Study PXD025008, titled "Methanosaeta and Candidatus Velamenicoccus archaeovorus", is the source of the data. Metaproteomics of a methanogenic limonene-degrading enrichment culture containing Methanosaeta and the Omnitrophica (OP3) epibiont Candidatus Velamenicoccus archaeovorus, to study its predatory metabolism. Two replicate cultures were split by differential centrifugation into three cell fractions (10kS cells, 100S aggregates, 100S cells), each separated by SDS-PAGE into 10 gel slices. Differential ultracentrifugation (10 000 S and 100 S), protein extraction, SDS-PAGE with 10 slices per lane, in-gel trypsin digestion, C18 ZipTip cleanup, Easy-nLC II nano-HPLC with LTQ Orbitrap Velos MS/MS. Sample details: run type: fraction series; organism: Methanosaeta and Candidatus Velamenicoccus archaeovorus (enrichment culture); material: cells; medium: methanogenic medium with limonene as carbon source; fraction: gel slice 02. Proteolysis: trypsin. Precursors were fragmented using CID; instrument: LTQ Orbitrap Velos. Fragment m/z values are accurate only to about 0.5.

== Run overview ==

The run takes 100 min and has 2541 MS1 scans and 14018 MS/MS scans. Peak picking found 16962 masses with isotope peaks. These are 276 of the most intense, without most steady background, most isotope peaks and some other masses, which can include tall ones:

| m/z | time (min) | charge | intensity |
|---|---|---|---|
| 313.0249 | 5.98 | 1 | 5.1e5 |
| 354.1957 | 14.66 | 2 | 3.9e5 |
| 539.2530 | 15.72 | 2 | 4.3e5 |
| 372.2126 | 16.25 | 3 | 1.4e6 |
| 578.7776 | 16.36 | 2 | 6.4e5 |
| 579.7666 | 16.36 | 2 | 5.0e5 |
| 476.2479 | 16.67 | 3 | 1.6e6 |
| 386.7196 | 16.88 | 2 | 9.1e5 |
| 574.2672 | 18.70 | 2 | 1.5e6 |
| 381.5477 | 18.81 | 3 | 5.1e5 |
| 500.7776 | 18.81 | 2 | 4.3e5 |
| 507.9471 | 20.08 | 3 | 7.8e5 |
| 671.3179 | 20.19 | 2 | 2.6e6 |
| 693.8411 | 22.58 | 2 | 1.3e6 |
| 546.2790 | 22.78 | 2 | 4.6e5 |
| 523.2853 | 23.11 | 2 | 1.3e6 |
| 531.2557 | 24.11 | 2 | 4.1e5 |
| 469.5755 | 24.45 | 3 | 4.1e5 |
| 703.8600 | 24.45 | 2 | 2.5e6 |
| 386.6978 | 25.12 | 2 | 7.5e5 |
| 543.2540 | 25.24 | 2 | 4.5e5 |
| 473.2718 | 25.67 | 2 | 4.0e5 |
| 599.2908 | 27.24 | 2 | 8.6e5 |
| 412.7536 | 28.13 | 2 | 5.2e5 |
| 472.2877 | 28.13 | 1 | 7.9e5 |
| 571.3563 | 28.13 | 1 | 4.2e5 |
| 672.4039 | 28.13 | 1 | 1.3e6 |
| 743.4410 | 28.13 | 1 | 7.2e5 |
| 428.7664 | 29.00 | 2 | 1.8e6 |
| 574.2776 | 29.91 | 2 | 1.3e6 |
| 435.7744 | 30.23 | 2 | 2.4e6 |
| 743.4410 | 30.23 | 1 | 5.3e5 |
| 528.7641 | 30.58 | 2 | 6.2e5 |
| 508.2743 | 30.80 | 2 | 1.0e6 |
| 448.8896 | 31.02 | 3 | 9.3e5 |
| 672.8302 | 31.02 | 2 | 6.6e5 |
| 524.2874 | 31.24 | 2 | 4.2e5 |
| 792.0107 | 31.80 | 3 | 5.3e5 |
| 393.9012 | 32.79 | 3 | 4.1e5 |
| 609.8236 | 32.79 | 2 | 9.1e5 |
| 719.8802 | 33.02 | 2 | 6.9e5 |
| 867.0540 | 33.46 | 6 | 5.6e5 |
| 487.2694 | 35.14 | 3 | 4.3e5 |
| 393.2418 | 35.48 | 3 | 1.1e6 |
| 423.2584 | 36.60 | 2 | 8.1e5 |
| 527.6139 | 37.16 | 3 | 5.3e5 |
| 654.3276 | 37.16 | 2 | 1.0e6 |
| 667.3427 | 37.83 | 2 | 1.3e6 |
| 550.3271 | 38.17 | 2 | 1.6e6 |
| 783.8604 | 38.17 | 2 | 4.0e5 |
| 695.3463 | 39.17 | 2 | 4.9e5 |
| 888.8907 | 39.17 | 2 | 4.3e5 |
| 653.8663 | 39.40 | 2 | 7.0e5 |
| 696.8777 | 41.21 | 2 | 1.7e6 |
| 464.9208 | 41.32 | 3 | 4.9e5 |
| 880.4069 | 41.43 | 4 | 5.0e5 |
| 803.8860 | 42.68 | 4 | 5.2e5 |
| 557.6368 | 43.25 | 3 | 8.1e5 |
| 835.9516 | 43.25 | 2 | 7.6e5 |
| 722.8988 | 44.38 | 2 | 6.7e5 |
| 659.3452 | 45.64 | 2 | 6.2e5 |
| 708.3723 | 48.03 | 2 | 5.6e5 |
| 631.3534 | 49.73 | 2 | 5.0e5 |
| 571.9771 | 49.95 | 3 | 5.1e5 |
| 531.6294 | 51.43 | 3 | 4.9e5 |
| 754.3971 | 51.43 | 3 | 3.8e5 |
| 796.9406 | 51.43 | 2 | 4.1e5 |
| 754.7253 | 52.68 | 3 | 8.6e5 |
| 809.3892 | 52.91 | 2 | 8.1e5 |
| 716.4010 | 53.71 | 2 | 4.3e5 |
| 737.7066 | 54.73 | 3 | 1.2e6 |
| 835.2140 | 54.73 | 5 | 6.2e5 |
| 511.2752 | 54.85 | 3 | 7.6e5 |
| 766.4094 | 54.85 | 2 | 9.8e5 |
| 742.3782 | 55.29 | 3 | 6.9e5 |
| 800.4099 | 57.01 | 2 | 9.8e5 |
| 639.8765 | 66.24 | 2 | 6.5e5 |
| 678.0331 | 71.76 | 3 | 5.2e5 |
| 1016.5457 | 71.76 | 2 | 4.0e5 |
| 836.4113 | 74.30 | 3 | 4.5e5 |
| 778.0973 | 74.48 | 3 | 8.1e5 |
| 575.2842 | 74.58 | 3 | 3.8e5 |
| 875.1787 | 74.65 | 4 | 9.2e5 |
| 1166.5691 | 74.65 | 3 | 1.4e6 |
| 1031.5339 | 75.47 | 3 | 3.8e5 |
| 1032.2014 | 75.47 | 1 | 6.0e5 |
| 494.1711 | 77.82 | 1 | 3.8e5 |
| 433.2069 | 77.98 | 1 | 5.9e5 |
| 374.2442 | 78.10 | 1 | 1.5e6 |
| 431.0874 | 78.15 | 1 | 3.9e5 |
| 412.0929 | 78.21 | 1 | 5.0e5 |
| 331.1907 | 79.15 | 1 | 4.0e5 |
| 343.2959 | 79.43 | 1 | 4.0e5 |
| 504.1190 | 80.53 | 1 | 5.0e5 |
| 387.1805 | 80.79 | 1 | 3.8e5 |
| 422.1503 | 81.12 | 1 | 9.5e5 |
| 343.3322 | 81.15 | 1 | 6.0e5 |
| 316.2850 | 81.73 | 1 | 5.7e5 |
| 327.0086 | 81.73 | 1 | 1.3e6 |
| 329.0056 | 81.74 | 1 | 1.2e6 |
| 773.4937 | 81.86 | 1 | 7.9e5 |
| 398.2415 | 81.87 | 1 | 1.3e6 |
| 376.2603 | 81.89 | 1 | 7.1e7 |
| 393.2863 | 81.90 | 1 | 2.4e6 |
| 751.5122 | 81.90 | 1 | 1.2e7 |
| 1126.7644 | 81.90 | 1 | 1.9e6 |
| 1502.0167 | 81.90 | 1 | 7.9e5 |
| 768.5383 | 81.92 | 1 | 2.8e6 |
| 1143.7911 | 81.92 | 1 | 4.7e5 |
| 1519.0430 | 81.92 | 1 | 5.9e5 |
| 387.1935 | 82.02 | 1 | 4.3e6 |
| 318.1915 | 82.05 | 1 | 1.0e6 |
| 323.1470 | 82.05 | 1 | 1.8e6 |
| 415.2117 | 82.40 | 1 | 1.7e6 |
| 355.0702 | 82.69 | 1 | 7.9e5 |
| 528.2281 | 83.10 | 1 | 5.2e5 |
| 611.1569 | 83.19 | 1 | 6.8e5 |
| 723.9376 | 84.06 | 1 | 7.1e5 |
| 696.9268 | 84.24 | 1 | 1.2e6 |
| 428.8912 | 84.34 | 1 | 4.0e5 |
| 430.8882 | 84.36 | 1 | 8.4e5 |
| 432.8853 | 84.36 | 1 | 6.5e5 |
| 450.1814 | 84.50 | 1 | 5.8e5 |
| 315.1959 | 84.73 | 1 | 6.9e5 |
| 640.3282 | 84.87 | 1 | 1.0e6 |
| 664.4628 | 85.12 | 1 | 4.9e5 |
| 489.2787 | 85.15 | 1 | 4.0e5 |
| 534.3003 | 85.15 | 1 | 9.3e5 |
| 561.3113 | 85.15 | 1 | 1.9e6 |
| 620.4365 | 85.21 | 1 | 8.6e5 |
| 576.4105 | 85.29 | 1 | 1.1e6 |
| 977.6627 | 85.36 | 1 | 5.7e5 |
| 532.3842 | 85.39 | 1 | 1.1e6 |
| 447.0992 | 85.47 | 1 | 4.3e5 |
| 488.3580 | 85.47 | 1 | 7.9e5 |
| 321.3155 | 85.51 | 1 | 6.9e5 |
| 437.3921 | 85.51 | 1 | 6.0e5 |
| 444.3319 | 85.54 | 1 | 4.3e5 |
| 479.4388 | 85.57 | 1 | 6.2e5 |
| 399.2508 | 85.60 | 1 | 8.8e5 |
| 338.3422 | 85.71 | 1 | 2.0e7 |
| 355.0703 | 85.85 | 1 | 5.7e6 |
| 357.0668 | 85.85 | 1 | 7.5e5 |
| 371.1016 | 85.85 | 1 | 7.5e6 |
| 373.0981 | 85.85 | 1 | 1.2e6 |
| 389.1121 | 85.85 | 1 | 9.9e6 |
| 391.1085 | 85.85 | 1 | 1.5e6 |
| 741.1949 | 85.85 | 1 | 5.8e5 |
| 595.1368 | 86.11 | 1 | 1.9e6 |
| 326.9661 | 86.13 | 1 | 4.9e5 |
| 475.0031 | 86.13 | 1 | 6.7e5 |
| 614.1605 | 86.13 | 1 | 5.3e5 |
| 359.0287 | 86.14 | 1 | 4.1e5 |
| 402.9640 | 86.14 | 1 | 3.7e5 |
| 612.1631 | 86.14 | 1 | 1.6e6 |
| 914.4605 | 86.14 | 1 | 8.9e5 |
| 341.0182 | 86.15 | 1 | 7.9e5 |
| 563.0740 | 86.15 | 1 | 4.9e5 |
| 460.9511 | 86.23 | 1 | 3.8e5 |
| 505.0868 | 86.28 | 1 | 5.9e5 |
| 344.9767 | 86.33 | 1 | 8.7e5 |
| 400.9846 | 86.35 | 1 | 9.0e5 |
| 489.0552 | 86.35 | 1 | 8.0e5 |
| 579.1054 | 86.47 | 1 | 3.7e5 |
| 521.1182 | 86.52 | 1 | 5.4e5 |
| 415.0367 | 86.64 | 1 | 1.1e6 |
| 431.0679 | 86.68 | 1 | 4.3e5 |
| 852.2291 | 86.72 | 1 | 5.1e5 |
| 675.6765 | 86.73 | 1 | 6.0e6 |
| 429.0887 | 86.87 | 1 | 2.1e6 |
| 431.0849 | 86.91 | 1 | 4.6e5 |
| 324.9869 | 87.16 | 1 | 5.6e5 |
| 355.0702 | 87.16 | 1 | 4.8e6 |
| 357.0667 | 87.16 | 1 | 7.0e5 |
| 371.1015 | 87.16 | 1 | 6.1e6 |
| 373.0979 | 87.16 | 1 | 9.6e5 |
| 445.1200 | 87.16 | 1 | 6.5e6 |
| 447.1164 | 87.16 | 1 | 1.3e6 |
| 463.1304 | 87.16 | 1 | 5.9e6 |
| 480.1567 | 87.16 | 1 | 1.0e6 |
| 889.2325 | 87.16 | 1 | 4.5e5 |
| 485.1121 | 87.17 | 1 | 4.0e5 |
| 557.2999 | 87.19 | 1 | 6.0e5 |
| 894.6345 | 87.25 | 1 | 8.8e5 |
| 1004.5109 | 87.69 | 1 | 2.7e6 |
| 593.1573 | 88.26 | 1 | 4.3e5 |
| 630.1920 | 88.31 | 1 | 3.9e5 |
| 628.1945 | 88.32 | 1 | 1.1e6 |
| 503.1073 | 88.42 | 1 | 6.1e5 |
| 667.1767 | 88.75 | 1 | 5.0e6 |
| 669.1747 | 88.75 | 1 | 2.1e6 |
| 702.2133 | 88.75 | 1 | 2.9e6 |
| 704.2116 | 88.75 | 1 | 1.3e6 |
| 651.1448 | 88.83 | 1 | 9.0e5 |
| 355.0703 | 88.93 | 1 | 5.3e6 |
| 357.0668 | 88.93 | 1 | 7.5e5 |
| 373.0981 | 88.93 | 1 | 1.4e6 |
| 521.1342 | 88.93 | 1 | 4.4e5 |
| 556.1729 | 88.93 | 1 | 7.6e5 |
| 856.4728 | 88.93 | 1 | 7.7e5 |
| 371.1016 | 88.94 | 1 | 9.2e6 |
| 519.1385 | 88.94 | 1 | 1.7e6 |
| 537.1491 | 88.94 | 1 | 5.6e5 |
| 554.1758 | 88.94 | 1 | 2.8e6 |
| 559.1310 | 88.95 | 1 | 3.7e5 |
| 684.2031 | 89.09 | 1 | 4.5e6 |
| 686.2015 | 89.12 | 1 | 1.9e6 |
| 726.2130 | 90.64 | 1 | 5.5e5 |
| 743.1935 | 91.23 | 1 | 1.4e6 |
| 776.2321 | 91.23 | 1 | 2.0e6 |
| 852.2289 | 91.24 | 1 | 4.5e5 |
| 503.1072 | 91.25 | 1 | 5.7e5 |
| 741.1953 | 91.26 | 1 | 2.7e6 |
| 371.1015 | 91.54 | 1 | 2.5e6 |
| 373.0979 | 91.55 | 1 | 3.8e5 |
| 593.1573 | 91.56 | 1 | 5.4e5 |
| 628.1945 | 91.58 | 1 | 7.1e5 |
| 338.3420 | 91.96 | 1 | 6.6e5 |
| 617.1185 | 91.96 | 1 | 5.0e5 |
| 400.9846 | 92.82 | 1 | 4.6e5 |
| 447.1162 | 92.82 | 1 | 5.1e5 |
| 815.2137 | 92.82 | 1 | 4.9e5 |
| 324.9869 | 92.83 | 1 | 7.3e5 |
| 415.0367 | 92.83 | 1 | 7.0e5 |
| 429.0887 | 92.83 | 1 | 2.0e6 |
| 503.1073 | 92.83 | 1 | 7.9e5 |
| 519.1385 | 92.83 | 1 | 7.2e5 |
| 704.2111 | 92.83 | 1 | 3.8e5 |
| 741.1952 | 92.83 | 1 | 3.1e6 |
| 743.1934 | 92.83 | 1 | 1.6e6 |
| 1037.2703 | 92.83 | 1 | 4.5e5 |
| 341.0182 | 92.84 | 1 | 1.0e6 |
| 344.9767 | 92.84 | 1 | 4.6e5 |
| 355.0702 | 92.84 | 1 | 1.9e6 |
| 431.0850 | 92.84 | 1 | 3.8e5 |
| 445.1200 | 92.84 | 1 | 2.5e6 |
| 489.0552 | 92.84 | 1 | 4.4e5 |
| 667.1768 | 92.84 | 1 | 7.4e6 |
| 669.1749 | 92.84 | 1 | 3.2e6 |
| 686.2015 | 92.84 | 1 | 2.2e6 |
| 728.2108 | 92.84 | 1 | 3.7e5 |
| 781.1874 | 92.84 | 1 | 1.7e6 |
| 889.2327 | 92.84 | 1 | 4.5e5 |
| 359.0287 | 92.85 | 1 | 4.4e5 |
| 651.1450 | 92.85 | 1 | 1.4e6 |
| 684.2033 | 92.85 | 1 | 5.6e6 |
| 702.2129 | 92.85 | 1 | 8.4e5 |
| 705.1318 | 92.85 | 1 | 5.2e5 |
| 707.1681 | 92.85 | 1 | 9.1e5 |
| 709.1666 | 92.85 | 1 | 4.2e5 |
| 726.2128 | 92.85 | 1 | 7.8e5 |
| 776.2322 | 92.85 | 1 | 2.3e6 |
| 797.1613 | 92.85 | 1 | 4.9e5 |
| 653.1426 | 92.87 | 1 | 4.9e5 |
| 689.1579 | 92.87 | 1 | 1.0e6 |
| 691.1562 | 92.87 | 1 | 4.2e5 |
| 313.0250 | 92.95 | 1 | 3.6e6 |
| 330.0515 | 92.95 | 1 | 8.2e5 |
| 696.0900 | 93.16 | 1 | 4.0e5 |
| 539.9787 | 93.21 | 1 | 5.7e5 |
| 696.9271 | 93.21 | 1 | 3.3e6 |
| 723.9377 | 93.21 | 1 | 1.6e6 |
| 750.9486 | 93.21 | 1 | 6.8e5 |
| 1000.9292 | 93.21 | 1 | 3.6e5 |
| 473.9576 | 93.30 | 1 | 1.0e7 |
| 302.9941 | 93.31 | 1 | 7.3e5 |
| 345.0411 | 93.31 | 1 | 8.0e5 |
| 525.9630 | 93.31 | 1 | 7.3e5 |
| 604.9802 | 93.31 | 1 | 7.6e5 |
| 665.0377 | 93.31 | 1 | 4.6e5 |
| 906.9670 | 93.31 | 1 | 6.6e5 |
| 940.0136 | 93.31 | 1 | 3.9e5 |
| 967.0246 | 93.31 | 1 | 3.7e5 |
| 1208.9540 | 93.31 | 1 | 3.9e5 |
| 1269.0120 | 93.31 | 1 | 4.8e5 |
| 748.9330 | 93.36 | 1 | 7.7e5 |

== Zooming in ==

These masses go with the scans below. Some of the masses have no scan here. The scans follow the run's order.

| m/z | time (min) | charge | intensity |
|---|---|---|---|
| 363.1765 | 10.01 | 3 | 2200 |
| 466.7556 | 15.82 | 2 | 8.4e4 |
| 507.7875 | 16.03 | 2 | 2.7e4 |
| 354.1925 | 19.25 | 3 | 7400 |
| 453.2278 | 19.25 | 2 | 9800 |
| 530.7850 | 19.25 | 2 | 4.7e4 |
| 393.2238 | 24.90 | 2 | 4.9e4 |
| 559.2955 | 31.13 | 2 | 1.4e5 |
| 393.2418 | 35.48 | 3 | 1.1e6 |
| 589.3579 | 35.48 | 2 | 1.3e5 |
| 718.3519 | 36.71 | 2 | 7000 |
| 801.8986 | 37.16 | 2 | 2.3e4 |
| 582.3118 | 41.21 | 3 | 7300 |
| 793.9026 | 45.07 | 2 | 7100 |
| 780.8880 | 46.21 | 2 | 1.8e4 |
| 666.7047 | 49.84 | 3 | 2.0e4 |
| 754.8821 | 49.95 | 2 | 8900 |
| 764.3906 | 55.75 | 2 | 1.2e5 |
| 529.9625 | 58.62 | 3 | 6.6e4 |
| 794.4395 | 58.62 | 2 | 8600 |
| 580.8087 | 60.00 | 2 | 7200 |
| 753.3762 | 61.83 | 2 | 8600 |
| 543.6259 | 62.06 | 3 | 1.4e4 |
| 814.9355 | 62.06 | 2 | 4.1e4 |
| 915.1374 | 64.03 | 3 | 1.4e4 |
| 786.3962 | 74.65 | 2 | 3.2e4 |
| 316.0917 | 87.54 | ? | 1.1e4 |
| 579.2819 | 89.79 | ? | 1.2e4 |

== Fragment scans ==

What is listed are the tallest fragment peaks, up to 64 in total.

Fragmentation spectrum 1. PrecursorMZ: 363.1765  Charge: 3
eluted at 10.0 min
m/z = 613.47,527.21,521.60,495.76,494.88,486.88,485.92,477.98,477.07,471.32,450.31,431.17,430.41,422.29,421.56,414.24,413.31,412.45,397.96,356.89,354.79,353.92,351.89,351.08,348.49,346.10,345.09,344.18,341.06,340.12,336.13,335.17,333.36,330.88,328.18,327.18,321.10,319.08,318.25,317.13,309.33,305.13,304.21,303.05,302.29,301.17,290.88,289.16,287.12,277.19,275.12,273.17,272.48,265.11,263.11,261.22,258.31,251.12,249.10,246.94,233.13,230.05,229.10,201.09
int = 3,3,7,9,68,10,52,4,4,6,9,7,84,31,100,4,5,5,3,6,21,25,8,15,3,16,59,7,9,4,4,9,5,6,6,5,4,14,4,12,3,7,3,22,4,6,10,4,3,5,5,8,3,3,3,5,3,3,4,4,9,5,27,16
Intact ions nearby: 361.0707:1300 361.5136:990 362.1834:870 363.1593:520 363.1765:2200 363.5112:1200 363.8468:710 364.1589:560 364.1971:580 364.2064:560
Candidate sequences:
- VEQGFEHNK - high
Ions assigned: 261.22 -> y2 +NK; 527.21 -> y4 +EH; 430.41 -> y7++ +QGF; 494.88 -> y8++ +E; 229.10 -> b2 +VE; 201.09 -> a2

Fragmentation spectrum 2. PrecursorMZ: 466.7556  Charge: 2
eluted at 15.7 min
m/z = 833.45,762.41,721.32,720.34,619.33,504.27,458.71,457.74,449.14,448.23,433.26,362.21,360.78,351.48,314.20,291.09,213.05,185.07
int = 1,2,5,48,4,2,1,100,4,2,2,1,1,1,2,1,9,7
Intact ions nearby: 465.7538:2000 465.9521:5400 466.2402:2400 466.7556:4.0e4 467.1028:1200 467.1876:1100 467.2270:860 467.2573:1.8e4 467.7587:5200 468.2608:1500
Candidate sequences:
- VLTDAAASGK - high
Ions assigned: 291.09 -> y3 +SGK; 362.21 -> y4 +A; 433.26 -> y5 +A; 619.33 -> y7 +DA; 720.34 -> y8 +T; 213.05 -> b2 +VL; 314.20 -> b3 +T; 185.07 -> a2; 457.74 -> precursor-H2O++; 721.32 -> y8 iso1

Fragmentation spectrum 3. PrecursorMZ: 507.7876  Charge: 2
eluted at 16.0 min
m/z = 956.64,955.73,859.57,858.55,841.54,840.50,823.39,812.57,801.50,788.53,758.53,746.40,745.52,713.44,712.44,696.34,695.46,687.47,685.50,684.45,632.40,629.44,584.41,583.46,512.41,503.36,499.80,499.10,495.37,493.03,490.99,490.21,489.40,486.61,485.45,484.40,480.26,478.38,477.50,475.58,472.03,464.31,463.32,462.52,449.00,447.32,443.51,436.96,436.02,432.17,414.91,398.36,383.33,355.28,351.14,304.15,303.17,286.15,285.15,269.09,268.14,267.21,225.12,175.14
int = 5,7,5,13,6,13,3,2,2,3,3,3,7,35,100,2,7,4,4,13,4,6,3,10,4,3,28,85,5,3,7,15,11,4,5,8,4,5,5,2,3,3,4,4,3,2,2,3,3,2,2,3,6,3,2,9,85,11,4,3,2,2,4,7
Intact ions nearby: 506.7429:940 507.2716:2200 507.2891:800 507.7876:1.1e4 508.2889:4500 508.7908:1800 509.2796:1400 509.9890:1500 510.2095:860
Candidate sequences:
- RLLEAEQR - high
Ions assigned: 175.14 -> y1 +R; 303.17 -> y2 +Q; 432.17 -> y3 +E; 503.36 -> y4 +A; 632.40 -> y5 +E; 745.52 -> y6 +L; 858.55 -> y7 +L; 383.33 -> b3 +RLL; 512.41 -> b4 +E; 583.46 -> b5 +A; 712.44 -> b6 +E; 840.50 -> b7 +Q; 286.15 -> y2-NH3; 495.37 -> b4-NH3; 695.46 -> b6-NH3; 823.39 -> b7-NH3; 355.28 -> a3; 484.40 -> a4; 684.45 -> a6; 499.10 -> precursor-H2O++; 584.41 -> b5 iso1; 696.34 -> b6-NH3 iso1; 713.44 -> b6 iso1; 746.40 -> y6 iso1; 859.57 -> y7 iso1

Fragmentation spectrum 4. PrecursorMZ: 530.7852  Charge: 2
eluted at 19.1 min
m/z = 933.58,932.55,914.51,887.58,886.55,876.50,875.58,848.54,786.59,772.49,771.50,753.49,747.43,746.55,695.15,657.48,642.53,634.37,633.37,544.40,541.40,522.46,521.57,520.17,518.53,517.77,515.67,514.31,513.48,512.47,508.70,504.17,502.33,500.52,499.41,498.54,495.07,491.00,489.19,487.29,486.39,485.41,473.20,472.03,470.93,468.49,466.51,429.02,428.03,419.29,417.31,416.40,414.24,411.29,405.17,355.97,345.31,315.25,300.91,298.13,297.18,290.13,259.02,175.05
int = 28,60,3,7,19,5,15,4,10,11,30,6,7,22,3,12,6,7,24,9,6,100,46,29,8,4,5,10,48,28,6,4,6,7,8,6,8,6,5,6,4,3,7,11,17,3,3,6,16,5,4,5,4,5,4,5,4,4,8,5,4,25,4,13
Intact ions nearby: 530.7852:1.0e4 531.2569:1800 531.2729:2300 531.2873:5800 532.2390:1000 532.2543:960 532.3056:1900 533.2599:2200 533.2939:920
Candidate sequences:
- KGELLTEDR - high
Ions assigned: 175.05 -> y1 +R; 290.13 -> y2 +D; 419.29 -> y3 +E; 520.17 -> y4 +T; 633.37 -> y5 +L; 746.55 -> y6 +L; 875.58 -> y7 +E; 932.55 -> y8 +G; 315.25 -> b3 +KGE; 541.40 -> b5 +LL; 642.53 -> b6 +T; 771.50 -> b7 +E; 886.55 -> b8 +D; 502.33 -> y4-H2O; 914.51 -> y8-H2O; 297.18 -> b3-H2O; 298.13 -> b3-NH3; 411.29 -> b4-NH3; 753.49 -> b7-H2O; 521.57 -> precursor-H2O++; 634.37 -> y5 iso1; 747.43 -> y6 iso1; 772.49 -> b7 iso1; 876.50 -> y7 iso1; 887.58 -> b8 iso1; 933.58 -> y8 iso1

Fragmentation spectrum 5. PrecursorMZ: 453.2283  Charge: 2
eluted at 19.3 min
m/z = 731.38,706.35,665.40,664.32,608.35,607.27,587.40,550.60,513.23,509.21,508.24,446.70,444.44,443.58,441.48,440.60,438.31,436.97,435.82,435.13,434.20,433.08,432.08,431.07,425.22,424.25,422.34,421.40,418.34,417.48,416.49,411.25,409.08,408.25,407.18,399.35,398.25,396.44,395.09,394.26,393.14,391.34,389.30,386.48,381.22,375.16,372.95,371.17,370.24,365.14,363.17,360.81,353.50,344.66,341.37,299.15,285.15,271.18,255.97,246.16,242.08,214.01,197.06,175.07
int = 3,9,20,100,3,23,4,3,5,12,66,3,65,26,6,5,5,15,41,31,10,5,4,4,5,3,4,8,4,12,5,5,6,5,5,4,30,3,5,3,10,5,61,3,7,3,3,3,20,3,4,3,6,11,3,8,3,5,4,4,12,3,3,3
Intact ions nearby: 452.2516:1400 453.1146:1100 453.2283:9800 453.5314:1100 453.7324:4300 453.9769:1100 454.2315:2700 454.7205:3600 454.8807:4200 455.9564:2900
Candidate sequences:
- AGIGVDM[Oxidation]AR - high
Ions assigned: 175.07 -> y1 +R; 246.16 -> y2 +A; 393.14 -> y3 +M[Oxidation]; 508.24 -> y4 +D; 607.27 -> y5 +V; 664.32 -> y6 +G; 389.30 -> y7++ +I; 242.08 -> b3 +AGI; 299.15 -> b4 +G; 398.25 -> b5 +V; 513.23 -> b6 +D; 731.38 -> b8 +M[Oxidation]A; 375.16 -> y3-H2O; 271.18 -> a4; 370.24 -> a5; 444.44 -> precursor-H2O++; 394.26 -> y3 iso1; 399.35 -> b5 iso1; 509.21 -> y4 iso1; 608.35 -> y5 iso1; 665.40 -> y6 iso1

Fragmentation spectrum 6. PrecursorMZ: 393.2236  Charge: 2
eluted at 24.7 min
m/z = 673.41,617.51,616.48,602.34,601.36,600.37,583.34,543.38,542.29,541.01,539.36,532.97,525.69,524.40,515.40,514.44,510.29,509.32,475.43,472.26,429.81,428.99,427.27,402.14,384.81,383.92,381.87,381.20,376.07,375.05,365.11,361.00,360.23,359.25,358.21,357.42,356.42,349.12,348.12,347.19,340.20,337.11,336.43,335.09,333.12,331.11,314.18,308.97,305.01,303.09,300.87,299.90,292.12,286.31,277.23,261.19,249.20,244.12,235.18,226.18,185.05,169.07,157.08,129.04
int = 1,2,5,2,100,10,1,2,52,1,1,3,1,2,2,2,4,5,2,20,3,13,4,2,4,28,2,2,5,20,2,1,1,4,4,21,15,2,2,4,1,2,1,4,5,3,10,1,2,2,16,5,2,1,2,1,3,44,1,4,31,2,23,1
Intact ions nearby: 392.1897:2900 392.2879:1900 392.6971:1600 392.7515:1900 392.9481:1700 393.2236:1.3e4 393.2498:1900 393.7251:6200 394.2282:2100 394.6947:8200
Candidate sequences:
- ALEIDPK - fairly high
- ALELDPK - very low
I/L variants: identical fragment masses.
Ions assigned (best match): 244.12 -> y2 +PK; 472.26 -> y4 +ID; 601.36 -> y5 +E; 185.05 -> b2 +AL; 314.18 -> b3 +E; 427.27 -> b4 +I; 542.29 -> b5 +D; 226.18 -> y2-H2O; 157.08 -> a2; 543.38 -> b5 iso1; 602.34 -> y5 iso1

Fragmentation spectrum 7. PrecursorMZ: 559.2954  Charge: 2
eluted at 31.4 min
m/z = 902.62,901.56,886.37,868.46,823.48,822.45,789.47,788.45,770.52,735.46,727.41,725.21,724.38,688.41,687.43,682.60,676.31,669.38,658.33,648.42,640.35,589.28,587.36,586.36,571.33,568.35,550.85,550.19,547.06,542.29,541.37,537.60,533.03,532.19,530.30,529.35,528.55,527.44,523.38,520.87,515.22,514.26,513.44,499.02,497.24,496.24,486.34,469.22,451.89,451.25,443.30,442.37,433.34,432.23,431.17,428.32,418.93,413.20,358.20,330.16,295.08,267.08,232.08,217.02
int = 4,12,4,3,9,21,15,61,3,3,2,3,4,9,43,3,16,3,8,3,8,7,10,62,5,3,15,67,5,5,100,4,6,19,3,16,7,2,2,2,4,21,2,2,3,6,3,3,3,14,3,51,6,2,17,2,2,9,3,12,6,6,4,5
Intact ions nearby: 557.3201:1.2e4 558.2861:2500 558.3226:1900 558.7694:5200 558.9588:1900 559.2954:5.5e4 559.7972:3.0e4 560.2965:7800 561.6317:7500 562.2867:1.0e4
Candidate sequences:
- TDITTGSPIGR - high
Ions assigned: 232.08 -> y2 +GR; 442.37 -> y4 +PI; 529.35 -> y5 +S; 586.36 -> y6 +G; 687.43 -> y7 +T; 788.45 -> y8 +T; 901.56 -> y9 +I; 451.25 -> y9++; 217.02 -> b2 +TD; 330.16 -> b3 +I; 431.17 -> b4 +T; 532.19 -> b5 +T; 589.28 -> b6 +G; 676.31 -> b7 +S; 568.35 -> y6-H2O; 669.38 -> y7-H2O; 770.52 -> y8-H2O; 413.20 -> b4-H2O; 514.26 -> b5-H2O; 571.33 -> b6-H2O; 658.33 -> b7-H2O; 868.46 -> b9-H2O; 550.19 -> precursor-H2O++; 432.23 -> b4 iso1; 443.30 -> y4 iso1; 515.22 -> b5-H2O iso1; 530.30 -> y5 iso1; 533.03 -> b5 iso1; 587.36 -> y6 iso1; 688.41 -> y7 iso1; 789.47 -> y8 iso1; 902.62 -> y9 iso1

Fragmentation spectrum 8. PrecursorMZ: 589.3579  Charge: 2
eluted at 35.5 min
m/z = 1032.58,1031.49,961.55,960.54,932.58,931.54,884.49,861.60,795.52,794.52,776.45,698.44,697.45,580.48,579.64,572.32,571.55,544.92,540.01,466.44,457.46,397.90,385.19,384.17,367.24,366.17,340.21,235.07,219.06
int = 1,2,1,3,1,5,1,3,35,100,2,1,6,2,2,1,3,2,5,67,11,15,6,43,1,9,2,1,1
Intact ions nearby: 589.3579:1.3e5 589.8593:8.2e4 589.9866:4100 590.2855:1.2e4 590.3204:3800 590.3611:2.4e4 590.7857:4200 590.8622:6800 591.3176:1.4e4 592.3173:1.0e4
Candidate sequences:
- VFHPPVAIVAK - high
Ions assigned: 697.45 -> y7; 794.52 -> y8 +P; 397.90 -> y8++; 931.54 -> y9 +H; 466.44 -> y9++; 540.01 -> y10++ +F; 384.17 -> b3 +VFH; 861.60 -> b8; 960.54 -> b9 +V; 1031.49 -> b10 +A; 457.46 -> y9-H2O++; 366.17 -> b3-H2O; 580.48 -> precursor-H2O++; 367.24 -> b3-H2O iso1; 385.19 -> b3 iso1; 698.44 -> y7 iso1; 795.52 -> y8 iso1; 961.55 -> b9 iso1; 1032.58 -> b10 iso1

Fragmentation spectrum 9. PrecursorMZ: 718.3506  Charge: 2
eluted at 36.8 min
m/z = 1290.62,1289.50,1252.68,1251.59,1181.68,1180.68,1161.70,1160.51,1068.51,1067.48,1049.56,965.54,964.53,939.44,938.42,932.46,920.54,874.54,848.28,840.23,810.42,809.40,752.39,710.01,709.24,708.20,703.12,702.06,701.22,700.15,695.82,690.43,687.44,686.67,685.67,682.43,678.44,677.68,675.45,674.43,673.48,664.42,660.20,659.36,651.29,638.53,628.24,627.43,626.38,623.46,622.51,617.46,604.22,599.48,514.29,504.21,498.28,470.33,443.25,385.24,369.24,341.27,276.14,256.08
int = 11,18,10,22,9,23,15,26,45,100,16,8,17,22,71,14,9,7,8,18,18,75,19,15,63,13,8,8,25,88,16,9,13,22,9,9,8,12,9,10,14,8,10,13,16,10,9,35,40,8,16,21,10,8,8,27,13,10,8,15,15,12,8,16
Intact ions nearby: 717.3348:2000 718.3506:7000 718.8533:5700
Candidate sequences:
- AIAIEEGTM[Oxidation]DIEK - high
Ions assigned: 276.14 -> y2 +EK; 504.21 -> y4 +DI; 651.29 -> y5 +M[Oxidation]; 752.39 -> y6 +T; 809.40 -> y7 +G; 938.42 -> y8 +E; 1067.48 -> y9 +E; 1180.68 -> y10 +I; 1251.59 -> y11 +A; 626.38 -> y11++; 256.08 -> b3 +AIA; 369.24 -> b4 +I; 498.28 -> b5 +E; 932.46 -> b9; 1160.51 -> b11 +DI; 1289.50 -> b12 +E; 341.27 -> a4; 470.33 -> a5; 709.24 -> precursor-H2O++; 810.42 -> y7 iso1; 939.44 -> y8 iso1; 1068.51 -> y9 iso1; 1161.70 -> b11 iso1; 1181.68 -> y10 iso1; 1252.68 -> y11 iso1; 1290.62 -> b12 iso1

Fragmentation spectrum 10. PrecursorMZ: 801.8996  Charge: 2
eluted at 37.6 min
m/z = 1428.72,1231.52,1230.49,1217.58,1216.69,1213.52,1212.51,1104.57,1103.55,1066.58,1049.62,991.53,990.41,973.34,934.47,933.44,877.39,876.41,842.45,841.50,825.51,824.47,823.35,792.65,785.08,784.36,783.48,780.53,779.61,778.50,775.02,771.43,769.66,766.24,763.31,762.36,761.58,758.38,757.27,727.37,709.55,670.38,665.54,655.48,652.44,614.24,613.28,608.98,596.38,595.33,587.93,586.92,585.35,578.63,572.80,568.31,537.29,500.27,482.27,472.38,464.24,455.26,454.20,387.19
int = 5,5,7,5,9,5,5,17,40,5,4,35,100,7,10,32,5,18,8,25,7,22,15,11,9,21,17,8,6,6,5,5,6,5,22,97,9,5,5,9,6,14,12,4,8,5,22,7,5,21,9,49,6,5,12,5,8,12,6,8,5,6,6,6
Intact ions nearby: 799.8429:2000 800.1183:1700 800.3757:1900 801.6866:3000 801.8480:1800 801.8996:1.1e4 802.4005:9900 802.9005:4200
Candidate sequences:
- GTDILLGGNPQNM[Oxidation]TR - high
Ions assigned: 537.29 -> y4; 762.36 -> y6 +PQ; 876.41 -> y7 +N; 933.44 -> y8 +G; 990.41 -> y9 +G; 1103.55 -> y10 +L; 1216.69 -> y11 +L; 608.98 -> y11++; 665.54 -> y12++ +I; 387.19 -> b4; 500.27 -> b5 +L; 613.28 -> b6 +L; 670.38 -> b7 +G; 727.37 -> b8 +G; 841.50 -> b9 +N; 1066.58 -> b11 +PQ; 1428.72 -> b14 +NM[Oxidation]T; 973.34 -> y9-NH3; 482.27 -> b5-H2O; 595.33 -> b6-H2O; 652.44 -> b7-H2O; 823.35 -> b9-H2O; 824.47 -> b9-NH3; 1049.62 -> b11-NH3; 472.38 -> a5; 585.35 -> a6; 614.24 -> b6 iso1; 763.31 -> y6 iso1; 825.51 -> b9-NH3 iso1; 842.45 -> b9 iso1; 877.39 -> y7 iso1; 934.47 -> y8 iso1; 991.53 -> y9 iso1; 1104.57 -> y10 iso1; 1217.58 -> y11 iso1

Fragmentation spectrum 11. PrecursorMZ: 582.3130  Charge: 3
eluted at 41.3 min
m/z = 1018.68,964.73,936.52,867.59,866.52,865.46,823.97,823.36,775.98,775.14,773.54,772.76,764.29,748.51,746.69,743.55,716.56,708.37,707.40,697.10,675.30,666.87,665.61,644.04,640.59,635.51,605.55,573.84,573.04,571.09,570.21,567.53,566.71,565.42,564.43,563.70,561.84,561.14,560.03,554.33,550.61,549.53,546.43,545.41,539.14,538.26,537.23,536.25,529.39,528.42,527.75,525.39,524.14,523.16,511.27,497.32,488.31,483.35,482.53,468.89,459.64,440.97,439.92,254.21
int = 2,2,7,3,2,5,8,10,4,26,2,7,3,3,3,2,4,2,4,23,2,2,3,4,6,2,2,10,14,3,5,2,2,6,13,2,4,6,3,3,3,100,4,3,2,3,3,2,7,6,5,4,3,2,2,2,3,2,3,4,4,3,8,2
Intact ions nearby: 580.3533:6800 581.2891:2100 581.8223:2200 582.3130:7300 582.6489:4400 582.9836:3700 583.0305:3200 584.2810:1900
Candidate sequences:
- VPGVLASAGDDKM[Oxidation]SLIR - high
Ions assigned: 439.92 -> y7++; 697.10 -> y13++; 775.14 -> y15++ +GV; 823.36 -> y16++ +P; 549.53 -> y16+++; 254.21 -> b3 +VPG; 537.23 -> b6 +VLA; 867.59 -> b10

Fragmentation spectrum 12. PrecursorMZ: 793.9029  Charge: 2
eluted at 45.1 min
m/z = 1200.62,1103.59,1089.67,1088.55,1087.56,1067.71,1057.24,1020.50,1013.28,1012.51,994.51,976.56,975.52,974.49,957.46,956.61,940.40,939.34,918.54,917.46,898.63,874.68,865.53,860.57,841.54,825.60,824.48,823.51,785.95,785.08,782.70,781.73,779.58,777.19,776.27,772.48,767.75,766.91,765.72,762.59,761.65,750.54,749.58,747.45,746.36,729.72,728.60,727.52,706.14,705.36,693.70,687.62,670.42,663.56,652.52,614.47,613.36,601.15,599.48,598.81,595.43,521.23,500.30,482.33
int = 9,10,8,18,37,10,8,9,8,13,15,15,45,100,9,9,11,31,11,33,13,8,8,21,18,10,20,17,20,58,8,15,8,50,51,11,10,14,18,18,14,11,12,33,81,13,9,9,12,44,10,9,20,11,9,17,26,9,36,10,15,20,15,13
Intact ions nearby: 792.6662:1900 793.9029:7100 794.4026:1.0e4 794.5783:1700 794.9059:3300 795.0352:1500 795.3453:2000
Relative to scan 10, this peptide measures about 15.99 Da lighter. Shared peaks include that scan's b5, b6, b7, b8 and b9. Shifted by that mass: scan 10's y4 to 521.23, y6 to 746.36, y7 to 860.57, y8 to 917.46, y9 to 974.49.
Candidate sequences:
- GTDILLGGNPQNMTR - high
Ions assigned: 521.23 -> y4; 746.36 -> y6 +PQ; 860.57 -> y7 +N; 917.46 -> y8 +G; 974.49 -> y9 +G; 1087.56 -> y10 +L; 1200.62 -> y11 +L; 500.30 -> b5; 613.36 -> b6 +L; 670.42 -> b7 +G; 727.52 -> b8 +G; 841.54 -> b9 +N; 482.33 -> b5-H2O; 595.43 -> b6-H2O; 823.51 -> b9-H2O; 824.48 -> b9-NH3; 785.08 -> precursor-H2O++; 747.45 -> y6 iso1; 825.60 -> b9-NH3 iso1; 918.54 -> y8 iso1; 975.52 -> y9 iso1; 1088.55 -> y10 iso1

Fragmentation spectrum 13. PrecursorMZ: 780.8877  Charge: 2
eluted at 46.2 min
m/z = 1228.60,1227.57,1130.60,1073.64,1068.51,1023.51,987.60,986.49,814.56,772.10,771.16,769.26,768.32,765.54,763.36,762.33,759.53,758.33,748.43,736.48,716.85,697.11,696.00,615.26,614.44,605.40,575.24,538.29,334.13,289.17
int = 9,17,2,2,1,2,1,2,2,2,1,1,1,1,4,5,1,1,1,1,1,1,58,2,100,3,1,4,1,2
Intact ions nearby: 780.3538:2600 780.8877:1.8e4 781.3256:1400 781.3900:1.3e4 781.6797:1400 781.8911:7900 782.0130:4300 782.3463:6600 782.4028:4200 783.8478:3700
Candidate sequences:
- AVYPGSGDYIYVTR - high
Ions assigned: 538.29 -> y4; 986.49 -> y8; 1130.60 -> y10 +GS; 1227.57 -> y11 +P; 614.44 -> y11++; 696.00 -> y12++ +Y; 334.13 -> b3 +AVY; 575.24 -> b6 +PGS; 1023.51 -> b10; 605.40 -> y11-H2O++; 772.10 -> precursor-H2O++; 987.60 -> y8 iso1; 1228.60 -> y11 iso1

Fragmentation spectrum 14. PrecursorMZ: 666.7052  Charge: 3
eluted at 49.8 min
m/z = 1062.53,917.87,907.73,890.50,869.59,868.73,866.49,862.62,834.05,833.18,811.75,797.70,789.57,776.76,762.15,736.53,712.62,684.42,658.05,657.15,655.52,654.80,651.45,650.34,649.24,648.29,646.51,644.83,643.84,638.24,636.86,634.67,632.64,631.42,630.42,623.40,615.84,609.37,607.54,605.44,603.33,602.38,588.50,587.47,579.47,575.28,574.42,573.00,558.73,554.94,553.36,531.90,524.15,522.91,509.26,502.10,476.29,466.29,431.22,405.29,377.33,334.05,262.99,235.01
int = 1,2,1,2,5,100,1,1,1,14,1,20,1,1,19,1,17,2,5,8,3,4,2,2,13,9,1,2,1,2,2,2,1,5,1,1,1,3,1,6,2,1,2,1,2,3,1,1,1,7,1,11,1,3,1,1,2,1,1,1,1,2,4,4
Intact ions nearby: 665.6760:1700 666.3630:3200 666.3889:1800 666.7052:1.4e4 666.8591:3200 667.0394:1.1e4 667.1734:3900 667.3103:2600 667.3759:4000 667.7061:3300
Candidate sequences:
- YVAAAVDVTPERPILIDR - high
Ions assigned: 554.94 -> y9++; 605.44 -> y10++ +T; 654.80 -> y11++ +V; 712.62 -> y12++ +D; 762.15 -> y13++ +V; 797.70 -> y14++ +A; 531.90 -> y14+++; 833.18 -> y15++ +A; 868.73 -> y16++ +A; 262.99 -> b2 +YV; 334.05 -> b3 +A; 575.28 -> b6 +AAV; 890.50 -> b9 +DVT; 235.01 -> a2

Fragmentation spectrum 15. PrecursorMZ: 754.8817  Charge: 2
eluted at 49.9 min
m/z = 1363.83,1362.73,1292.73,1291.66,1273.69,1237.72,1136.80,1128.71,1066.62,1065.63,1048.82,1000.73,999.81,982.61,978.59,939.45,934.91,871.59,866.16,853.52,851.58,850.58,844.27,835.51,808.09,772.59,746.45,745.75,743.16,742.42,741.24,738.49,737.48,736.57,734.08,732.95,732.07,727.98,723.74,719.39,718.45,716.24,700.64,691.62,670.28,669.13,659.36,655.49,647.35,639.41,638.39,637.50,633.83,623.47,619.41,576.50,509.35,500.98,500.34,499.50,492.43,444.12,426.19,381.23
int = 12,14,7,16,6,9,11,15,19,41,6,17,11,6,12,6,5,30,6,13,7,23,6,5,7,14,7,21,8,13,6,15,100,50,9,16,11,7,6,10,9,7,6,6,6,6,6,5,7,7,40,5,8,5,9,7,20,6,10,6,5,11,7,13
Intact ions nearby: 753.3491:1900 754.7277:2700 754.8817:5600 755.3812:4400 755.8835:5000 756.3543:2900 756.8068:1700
Candidate sequences:
- GDVTASQLVEQYAK - high
Ions assigned: 381.23 -> y3 +YAK; 509.35 -> y4 +Q; 638.39 -> y5 +E; 737.48 -> y6 +V; 850.58 -> y7 +L; 978.59 -> y8 +Q; 1065.63 -> y9 +S; 1136.80 -> y10 +A; 1237.72 -> y11 +T; 619.41 -> y11++; 669.13 -> y12++ +V; 659.36 -> b7; 772.59 -> b8 +L; 871.59 -> b9 +V; 1128.71 -> b11 +EQ; 1291.66 -> b12 +Y; 1362.73 -> b13 +A; 719.39 -> y6-H2O; 426.19 -> b5-H2O; 853.52 -> b9-H2O; 982.61 -> b10-H2O; 1273.69 -> b12-H2O; 639.41 -> y5 iso1; 738.49 -> y6 iso1; 851.58 -> y7 iso1; 1066.62 -> y9 iso1; 1292.73 -> b12 iso1; 1363.83 -> b13 iso1

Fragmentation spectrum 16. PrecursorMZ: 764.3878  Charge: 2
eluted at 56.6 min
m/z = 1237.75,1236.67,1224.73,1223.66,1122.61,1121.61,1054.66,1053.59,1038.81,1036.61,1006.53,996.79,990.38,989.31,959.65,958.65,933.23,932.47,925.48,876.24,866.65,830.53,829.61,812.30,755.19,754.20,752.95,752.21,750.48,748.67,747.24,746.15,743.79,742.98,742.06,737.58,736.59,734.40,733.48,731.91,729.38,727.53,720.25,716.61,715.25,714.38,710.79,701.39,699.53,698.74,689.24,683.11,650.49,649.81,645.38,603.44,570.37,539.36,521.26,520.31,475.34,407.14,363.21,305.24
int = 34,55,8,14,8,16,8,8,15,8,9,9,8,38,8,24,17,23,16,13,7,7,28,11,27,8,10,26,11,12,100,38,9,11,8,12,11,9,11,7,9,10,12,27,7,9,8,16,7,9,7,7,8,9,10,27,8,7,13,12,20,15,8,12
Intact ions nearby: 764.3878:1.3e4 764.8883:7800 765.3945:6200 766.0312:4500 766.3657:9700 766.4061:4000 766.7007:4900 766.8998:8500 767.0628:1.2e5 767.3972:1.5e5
Candidate sequences:
- YQDYELLQGLSAK - high
Ions assigned: 305.24 -> y3 +SAK; 475.34 -> y5 +GL; 603.44 -> y6 +Q; 716.61 -> y7 +L; 829.61 -> y8 +L; 958.65 -> y9 +E; 1121.61 -> y10 +Y; 1236.67 -> y11 +D; 683.11 -> y12++ +Q; 407.14 -> b3 +YQD; 570.37 -> b4 +Y; 812.30 -> b6 +EL; 925.48 -> b7 +L; 1053.59 -> b8 +Q; 1223.66 -> b10 +GL; 1036.61 -> b8-NH3; 830.53 -> y8 iso1; 959.65 -> y9 iso1; 1122.61 -> y10 iso1; 1224.73 -> b10 iso1; 1237.75 -> y11 iso1

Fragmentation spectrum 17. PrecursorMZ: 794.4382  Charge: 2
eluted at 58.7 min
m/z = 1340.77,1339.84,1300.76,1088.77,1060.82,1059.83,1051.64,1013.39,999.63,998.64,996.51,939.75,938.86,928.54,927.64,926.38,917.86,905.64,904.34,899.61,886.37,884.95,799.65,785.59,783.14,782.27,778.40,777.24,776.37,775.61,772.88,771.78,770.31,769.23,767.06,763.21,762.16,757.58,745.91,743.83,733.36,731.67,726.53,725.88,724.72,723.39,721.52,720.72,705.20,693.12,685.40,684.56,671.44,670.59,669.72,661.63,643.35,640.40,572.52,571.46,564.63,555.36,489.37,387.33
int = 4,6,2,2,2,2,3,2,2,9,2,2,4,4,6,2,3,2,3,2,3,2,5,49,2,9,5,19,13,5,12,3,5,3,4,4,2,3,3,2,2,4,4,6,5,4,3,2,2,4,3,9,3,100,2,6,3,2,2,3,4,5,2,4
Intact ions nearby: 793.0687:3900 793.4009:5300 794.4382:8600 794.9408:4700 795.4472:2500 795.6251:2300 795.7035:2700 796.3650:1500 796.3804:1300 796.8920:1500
Candidate sequences:
- FTPDEAKDLAIVLR - high
Ions assigned: 387.33 -> y3 +VLR; 571.46 -> y5 +AI; 684.56 -> y6 +L; 799.65 -> y7 +D; 927.64 -> y8 +K; 998.64 -> y9 +A; 1339.84 -> y12 +PDE; 670.59 -> y12++; 1300.76 -> b12; 643.35 -> b6-H2O; 886.37 -> b8-H2O; 785.59 -> precursor-H2O++; 685.40 -> y6 iso1; 928.54 -> y8 iso1; 1340.77 -> y12 iso1

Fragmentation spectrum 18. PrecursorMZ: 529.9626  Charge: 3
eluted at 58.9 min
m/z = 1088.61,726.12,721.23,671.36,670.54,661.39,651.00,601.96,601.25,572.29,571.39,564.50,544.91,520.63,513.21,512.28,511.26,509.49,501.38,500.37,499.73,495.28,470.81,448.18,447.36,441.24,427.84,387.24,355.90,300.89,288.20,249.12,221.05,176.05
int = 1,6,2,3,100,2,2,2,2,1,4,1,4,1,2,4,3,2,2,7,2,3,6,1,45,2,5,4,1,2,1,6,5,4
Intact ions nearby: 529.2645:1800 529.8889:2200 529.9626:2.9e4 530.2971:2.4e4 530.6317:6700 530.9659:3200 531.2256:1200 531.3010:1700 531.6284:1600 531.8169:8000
The same neutral mass as scan 17, in a different charge state and at about the same time. The peaks in common include that scan's y3, y5 and y12++.
Candidate sequences:
- FTPDEAKDLAIVLR - high
Ions assigned: 288.20 -> y2 +LR; 387.24 -> y3 +V; 500.37 -> y4 +I; 571.39 -> y5 +A; 499.73 -> y9++; 670.54 -> y12++ +PDE; 447.36 -> y12+++; 249.12 -> b2 +FT; 509.49 -> b9++; 1088.61 -> b10 +A; 544.91 -> b10++; 651.00 -> b12++ +IV; 221.05 -> a2; 501.38 -> y4 iso1; 572.29 -> y5 iso1

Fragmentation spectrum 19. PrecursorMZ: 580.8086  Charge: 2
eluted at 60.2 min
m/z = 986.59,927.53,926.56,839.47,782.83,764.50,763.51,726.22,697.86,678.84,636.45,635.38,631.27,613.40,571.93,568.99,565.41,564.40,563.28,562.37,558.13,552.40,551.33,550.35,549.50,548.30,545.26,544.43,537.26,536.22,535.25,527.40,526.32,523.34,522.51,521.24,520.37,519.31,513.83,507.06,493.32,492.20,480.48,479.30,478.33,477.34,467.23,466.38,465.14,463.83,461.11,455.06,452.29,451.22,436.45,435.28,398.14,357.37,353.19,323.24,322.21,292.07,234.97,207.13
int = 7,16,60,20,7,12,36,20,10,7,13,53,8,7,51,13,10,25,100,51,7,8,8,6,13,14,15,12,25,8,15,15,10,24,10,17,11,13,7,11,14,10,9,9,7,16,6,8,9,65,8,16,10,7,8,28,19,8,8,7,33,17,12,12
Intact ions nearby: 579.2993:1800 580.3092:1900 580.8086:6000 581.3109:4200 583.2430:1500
Candidate sequences:
- SFYQSLIFR - high
Ions assigned: 322.21 -> y2 +FR; 435.28 -> y3 +I; 548.30 -> y4 +L; 635.38 -> y5 +S; 763.51 -> y6 +Q; 926.56 -> y7 +Y; 463.83 -> y7++; 537.26 -> y8++ +F; 234.97 -> b2 +SF; 398.14 -> b3 +Y; 526.32 -> b4 +Q; 613.40 -> b5 +S; 726.22 -> b6 +L; 839.47 -> b7 +I; 986.59 -> b8 +F; 207.13 -> a2; 571.93 -> precursor-H2O++; 436.45 -> y3 iso1; 636.45 -> y5 iso1; 764.50 -> y6 iso1; 927.53 -> y7 iso1

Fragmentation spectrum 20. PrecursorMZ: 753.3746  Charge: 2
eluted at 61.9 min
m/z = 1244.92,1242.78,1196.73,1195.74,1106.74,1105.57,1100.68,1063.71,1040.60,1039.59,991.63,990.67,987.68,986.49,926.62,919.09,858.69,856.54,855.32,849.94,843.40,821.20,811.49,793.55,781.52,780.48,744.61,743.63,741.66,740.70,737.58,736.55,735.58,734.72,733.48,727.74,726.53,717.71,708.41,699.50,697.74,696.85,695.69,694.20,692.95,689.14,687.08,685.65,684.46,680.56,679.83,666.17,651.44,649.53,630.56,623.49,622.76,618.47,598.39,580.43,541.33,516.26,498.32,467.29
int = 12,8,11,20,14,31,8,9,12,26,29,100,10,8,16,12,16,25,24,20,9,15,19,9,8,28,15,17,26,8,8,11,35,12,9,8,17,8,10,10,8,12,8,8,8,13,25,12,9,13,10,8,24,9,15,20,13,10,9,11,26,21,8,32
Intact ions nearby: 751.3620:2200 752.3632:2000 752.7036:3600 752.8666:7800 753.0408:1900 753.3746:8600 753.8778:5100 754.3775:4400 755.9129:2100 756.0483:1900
Candidate sequences:
- ASELDPIEALRYE - high
Ions assigned: 467.29 -> y3 +RYE; 580.43 -> y4 +L; 651.44 -> y5 +A; 780.48 -> y6 +E; 990.67 -> y8 +PI; 1105.57 -> y9 +D; 516.26 -> b5; 726.53 -> b7 +PI; 855.32 -> b8 +E; 926.62 -> b9 +A; 1039.59 -> b10 +L; 1195.74 -> b11 +R; 498.32 -> b5-H2O; 708.41 -> b7-H2O; 781.52 -> y6 iso1; 991.63 -> y8 iso1; 1040.60 -> b10 iso1; 1106.74 -> y9 iso1; 1196.73 -> b11 iso1

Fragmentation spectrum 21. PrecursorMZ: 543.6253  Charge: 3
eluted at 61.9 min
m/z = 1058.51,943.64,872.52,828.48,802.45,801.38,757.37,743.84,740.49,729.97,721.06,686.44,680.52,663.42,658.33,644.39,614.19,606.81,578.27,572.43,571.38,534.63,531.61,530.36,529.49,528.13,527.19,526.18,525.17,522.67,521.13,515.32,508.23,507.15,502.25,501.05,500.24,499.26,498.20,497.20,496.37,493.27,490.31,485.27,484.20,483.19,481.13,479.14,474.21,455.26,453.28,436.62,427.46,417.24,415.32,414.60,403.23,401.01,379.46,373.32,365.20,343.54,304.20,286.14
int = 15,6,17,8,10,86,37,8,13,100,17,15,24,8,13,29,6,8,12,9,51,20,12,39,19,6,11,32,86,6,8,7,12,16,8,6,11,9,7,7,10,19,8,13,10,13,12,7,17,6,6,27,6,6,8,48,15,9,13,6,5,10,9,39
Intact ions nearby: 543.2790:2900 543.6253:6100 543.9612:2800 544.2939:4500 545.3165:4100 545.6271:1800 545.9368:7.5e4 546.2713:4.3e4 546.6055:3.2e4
Candidate sequences:
- AVVFLNLADDPAVER - high
Ions assigned: 304.20 -> y2 +ER; 403.23 -> y3 +V; 474.21 -> y4 +A; 571.38 -> y5 +P; 686.44 -> y6 +D; 801.38 -> y7 +D; 872.52 -> y8 +A; 436.62 -> y8++; 493.27 -> y9++ +L; 606.81 -> y11++ +LN; 680.52 -> y12++ +F; 729.97 -> y13++ +V; 417.24 -> b4; 530.36 -> b5 +L; 644.39 -> b6 +N; 757.37 -> b7 +L; 379.46 -> b7++; 828.48 -> b8 +A; 414.60 -> b8++; 943.64 -> b9 +D; 1058.51 -> b10 +D; 578.27 -> b11++ +P; 663.42 -> b13++ +AV; 721.06 -> y13-H2O++; 286.14 -> y5++ or y2-H2O; 572.43 -> y5 iso1; 802.45 -> y7 iso1

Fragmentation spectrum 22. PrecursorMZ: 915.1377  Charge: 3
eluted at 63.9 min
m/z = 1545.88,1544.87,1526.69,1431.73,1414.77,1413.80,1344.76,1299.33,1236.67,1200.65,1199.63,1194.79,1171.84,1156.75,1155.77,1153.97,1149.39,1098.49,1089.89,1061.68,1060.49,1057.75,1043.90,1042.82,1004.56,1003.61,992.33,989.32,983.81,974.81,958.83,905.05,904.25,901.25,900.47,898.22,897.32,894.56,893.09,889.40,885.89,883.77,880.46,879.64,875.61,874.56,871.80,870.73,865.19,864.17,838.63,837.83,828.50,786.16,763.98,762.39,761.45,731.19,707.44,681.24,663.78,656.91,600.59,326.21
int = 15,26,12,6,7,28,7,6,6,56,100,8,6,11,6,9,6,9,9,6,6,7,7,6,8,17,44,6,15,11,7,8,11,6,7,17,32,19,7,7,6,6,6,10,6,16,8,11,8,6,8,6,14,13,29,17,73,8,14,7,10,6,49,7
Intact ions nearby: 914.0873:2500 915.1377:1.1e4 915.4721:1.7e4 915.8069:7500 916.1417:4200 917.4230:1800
Candidate sequences:
- GISLGSAEISAGETASIPVEIPSSSVER - fairly high
Ions assigned: 761.45 -> y7; 874.56 -> y8 +I; 1003.61 -> y9 +E; 1199.63 -> y11 +PV; 600.59 -> y11++; 656.91 -> y12++ +I; 879.64 -> y17++; 958.83 -> y19++ +SA; 828.50 -> b9; 1344.76 -> b15; 1431.73 -> b16 +S; 1544.87 -> b17 +I; 992.33 -> b21++; 1413.80 -> b16-H2O; 707.44 -> b16-H2O++; 763.98 -> b17-H2O++; 870.73 -> y17-H2O++ or b19++; 762.39 -> y7 iso1; 875.61 -> y8 iso1; 1004.56 -> y9 iso1; 1200.65 -> y11 iso1; 1414.77 -> b16-H2O iso1; 1545.88 -> b17 iso1

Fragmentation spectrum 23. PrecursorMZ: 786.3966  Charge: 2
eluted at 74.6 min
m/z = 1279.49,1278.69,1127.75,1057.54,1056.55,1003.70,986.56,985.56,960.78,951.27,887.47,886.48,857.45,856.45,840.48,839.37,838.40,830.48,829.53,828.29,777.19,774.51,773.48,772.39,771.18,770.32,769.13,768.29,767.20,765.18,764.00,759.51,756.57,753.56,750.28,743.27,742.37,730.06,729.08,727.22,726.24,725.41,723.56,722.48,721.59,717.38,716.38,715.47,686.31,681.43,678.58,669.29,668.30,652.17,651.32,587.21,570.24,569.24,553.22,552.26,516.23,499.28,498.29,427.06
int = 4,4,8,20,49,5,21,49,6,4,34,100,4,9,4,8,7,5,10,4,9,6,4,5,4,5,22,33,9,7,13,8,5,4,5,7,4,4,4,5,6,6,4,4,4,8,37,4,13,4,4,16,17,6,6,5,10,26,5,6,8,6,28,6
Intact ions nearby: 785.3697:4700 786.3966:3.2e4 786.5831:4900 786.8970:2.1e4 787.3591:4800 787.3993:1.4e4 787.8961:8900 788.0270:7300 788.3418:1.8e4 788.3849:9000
Candidate sequences:
- ESNNAAVGIFAGFFK - high
Ions assigned: 498.29 -> y4; 716.38 -> y6 +FA; 829.53 -> y7 +I; 886.48 -> y8 +G; 985.56 -> y9 +V; 1056.55 -> y10 +A; 1127.75 -> y11 +A; 516.23 -> b5; 587.21 -> b6 +A; 686.31 -> b7 +V; 743.27 -> b8 +G; 856.45 -> b9 +I; 1278.69 -> b13; 552.26 -> y5-NH3; 668.30 -> b7-H2O; 725.41 -> b8-H2O; 838.40 -> b9-H2O; 839.37 -> b9-NH3; 569.24 -> b6-H2O or y5; 777.19 -> precursor-H2O++; 717.38 -> y6 iso1; 830.48 -> y7 iso1; 840.48 -> b9-NH3 iso1; 857.45 -> b9 iso1; 887.47 -> y8 iso1; 986.56 -> y9 iso1

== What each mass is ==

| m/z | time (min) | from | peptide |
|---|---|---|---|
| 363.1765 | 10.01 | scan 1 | VEQGFEHNK |
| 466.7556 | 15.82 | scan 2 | VLTDAAASGK |
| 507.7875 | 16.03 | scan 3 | RLLEAEQR |
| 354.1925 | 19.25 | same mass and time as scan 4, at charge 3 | KGELLTEDR |
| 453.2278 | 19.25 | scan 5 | AGIGVDM[Oxidation]AR |
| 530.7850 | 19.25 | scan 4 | KGELLTEDR |
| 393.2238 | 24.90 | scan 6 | ALEIDPK |
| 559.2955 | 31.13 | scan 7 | TDITTGSPIGR |
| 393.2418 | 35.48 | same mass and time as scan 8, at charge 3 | VFHPPVAIVAK |
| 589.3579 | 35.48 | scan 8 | VFHPPVAIVAK |
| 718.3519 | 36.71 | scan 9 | AIAIEEGTM[Oxidation]DIEK |
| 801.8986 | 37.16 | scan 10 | GTDILLGGNPQNM[Oxidation]TR |
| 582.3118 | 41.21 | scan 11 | VPGVLASAGDDKM[Oxidation]SLIR |
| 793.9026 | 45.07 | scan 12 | GTDILLGGNPQNMTR |
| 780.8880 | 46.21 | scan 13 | AVYPGSGDYIYVTR |
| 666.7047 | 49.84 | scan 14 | YVAAAVDVTPERPILIDR |
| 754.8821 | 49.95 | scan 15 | GDVTASQLVEQYAK |
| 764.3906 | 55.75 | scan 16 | YQDYELLQGLSAK |
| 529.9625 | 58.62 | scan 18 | FTPDEAKDLAIVLR |
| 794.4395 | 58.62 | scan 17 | FTPDEAKDLAIVLR |
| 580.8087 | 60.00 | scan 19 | SFYQSLIFR |
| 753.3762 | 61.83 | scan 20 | ASELDPIEALRYE |
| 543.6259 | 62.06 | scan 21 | AVVFLNLADDPAVER |
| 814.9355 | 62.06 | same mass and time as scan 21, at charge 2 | AVVFLNLADDPAVER |
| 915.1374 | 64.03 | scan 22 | GISLGSAEISAGETASIPVEIPSSSVER |
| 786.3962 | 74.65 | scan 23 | ESNNAAVGIFAGFFK |
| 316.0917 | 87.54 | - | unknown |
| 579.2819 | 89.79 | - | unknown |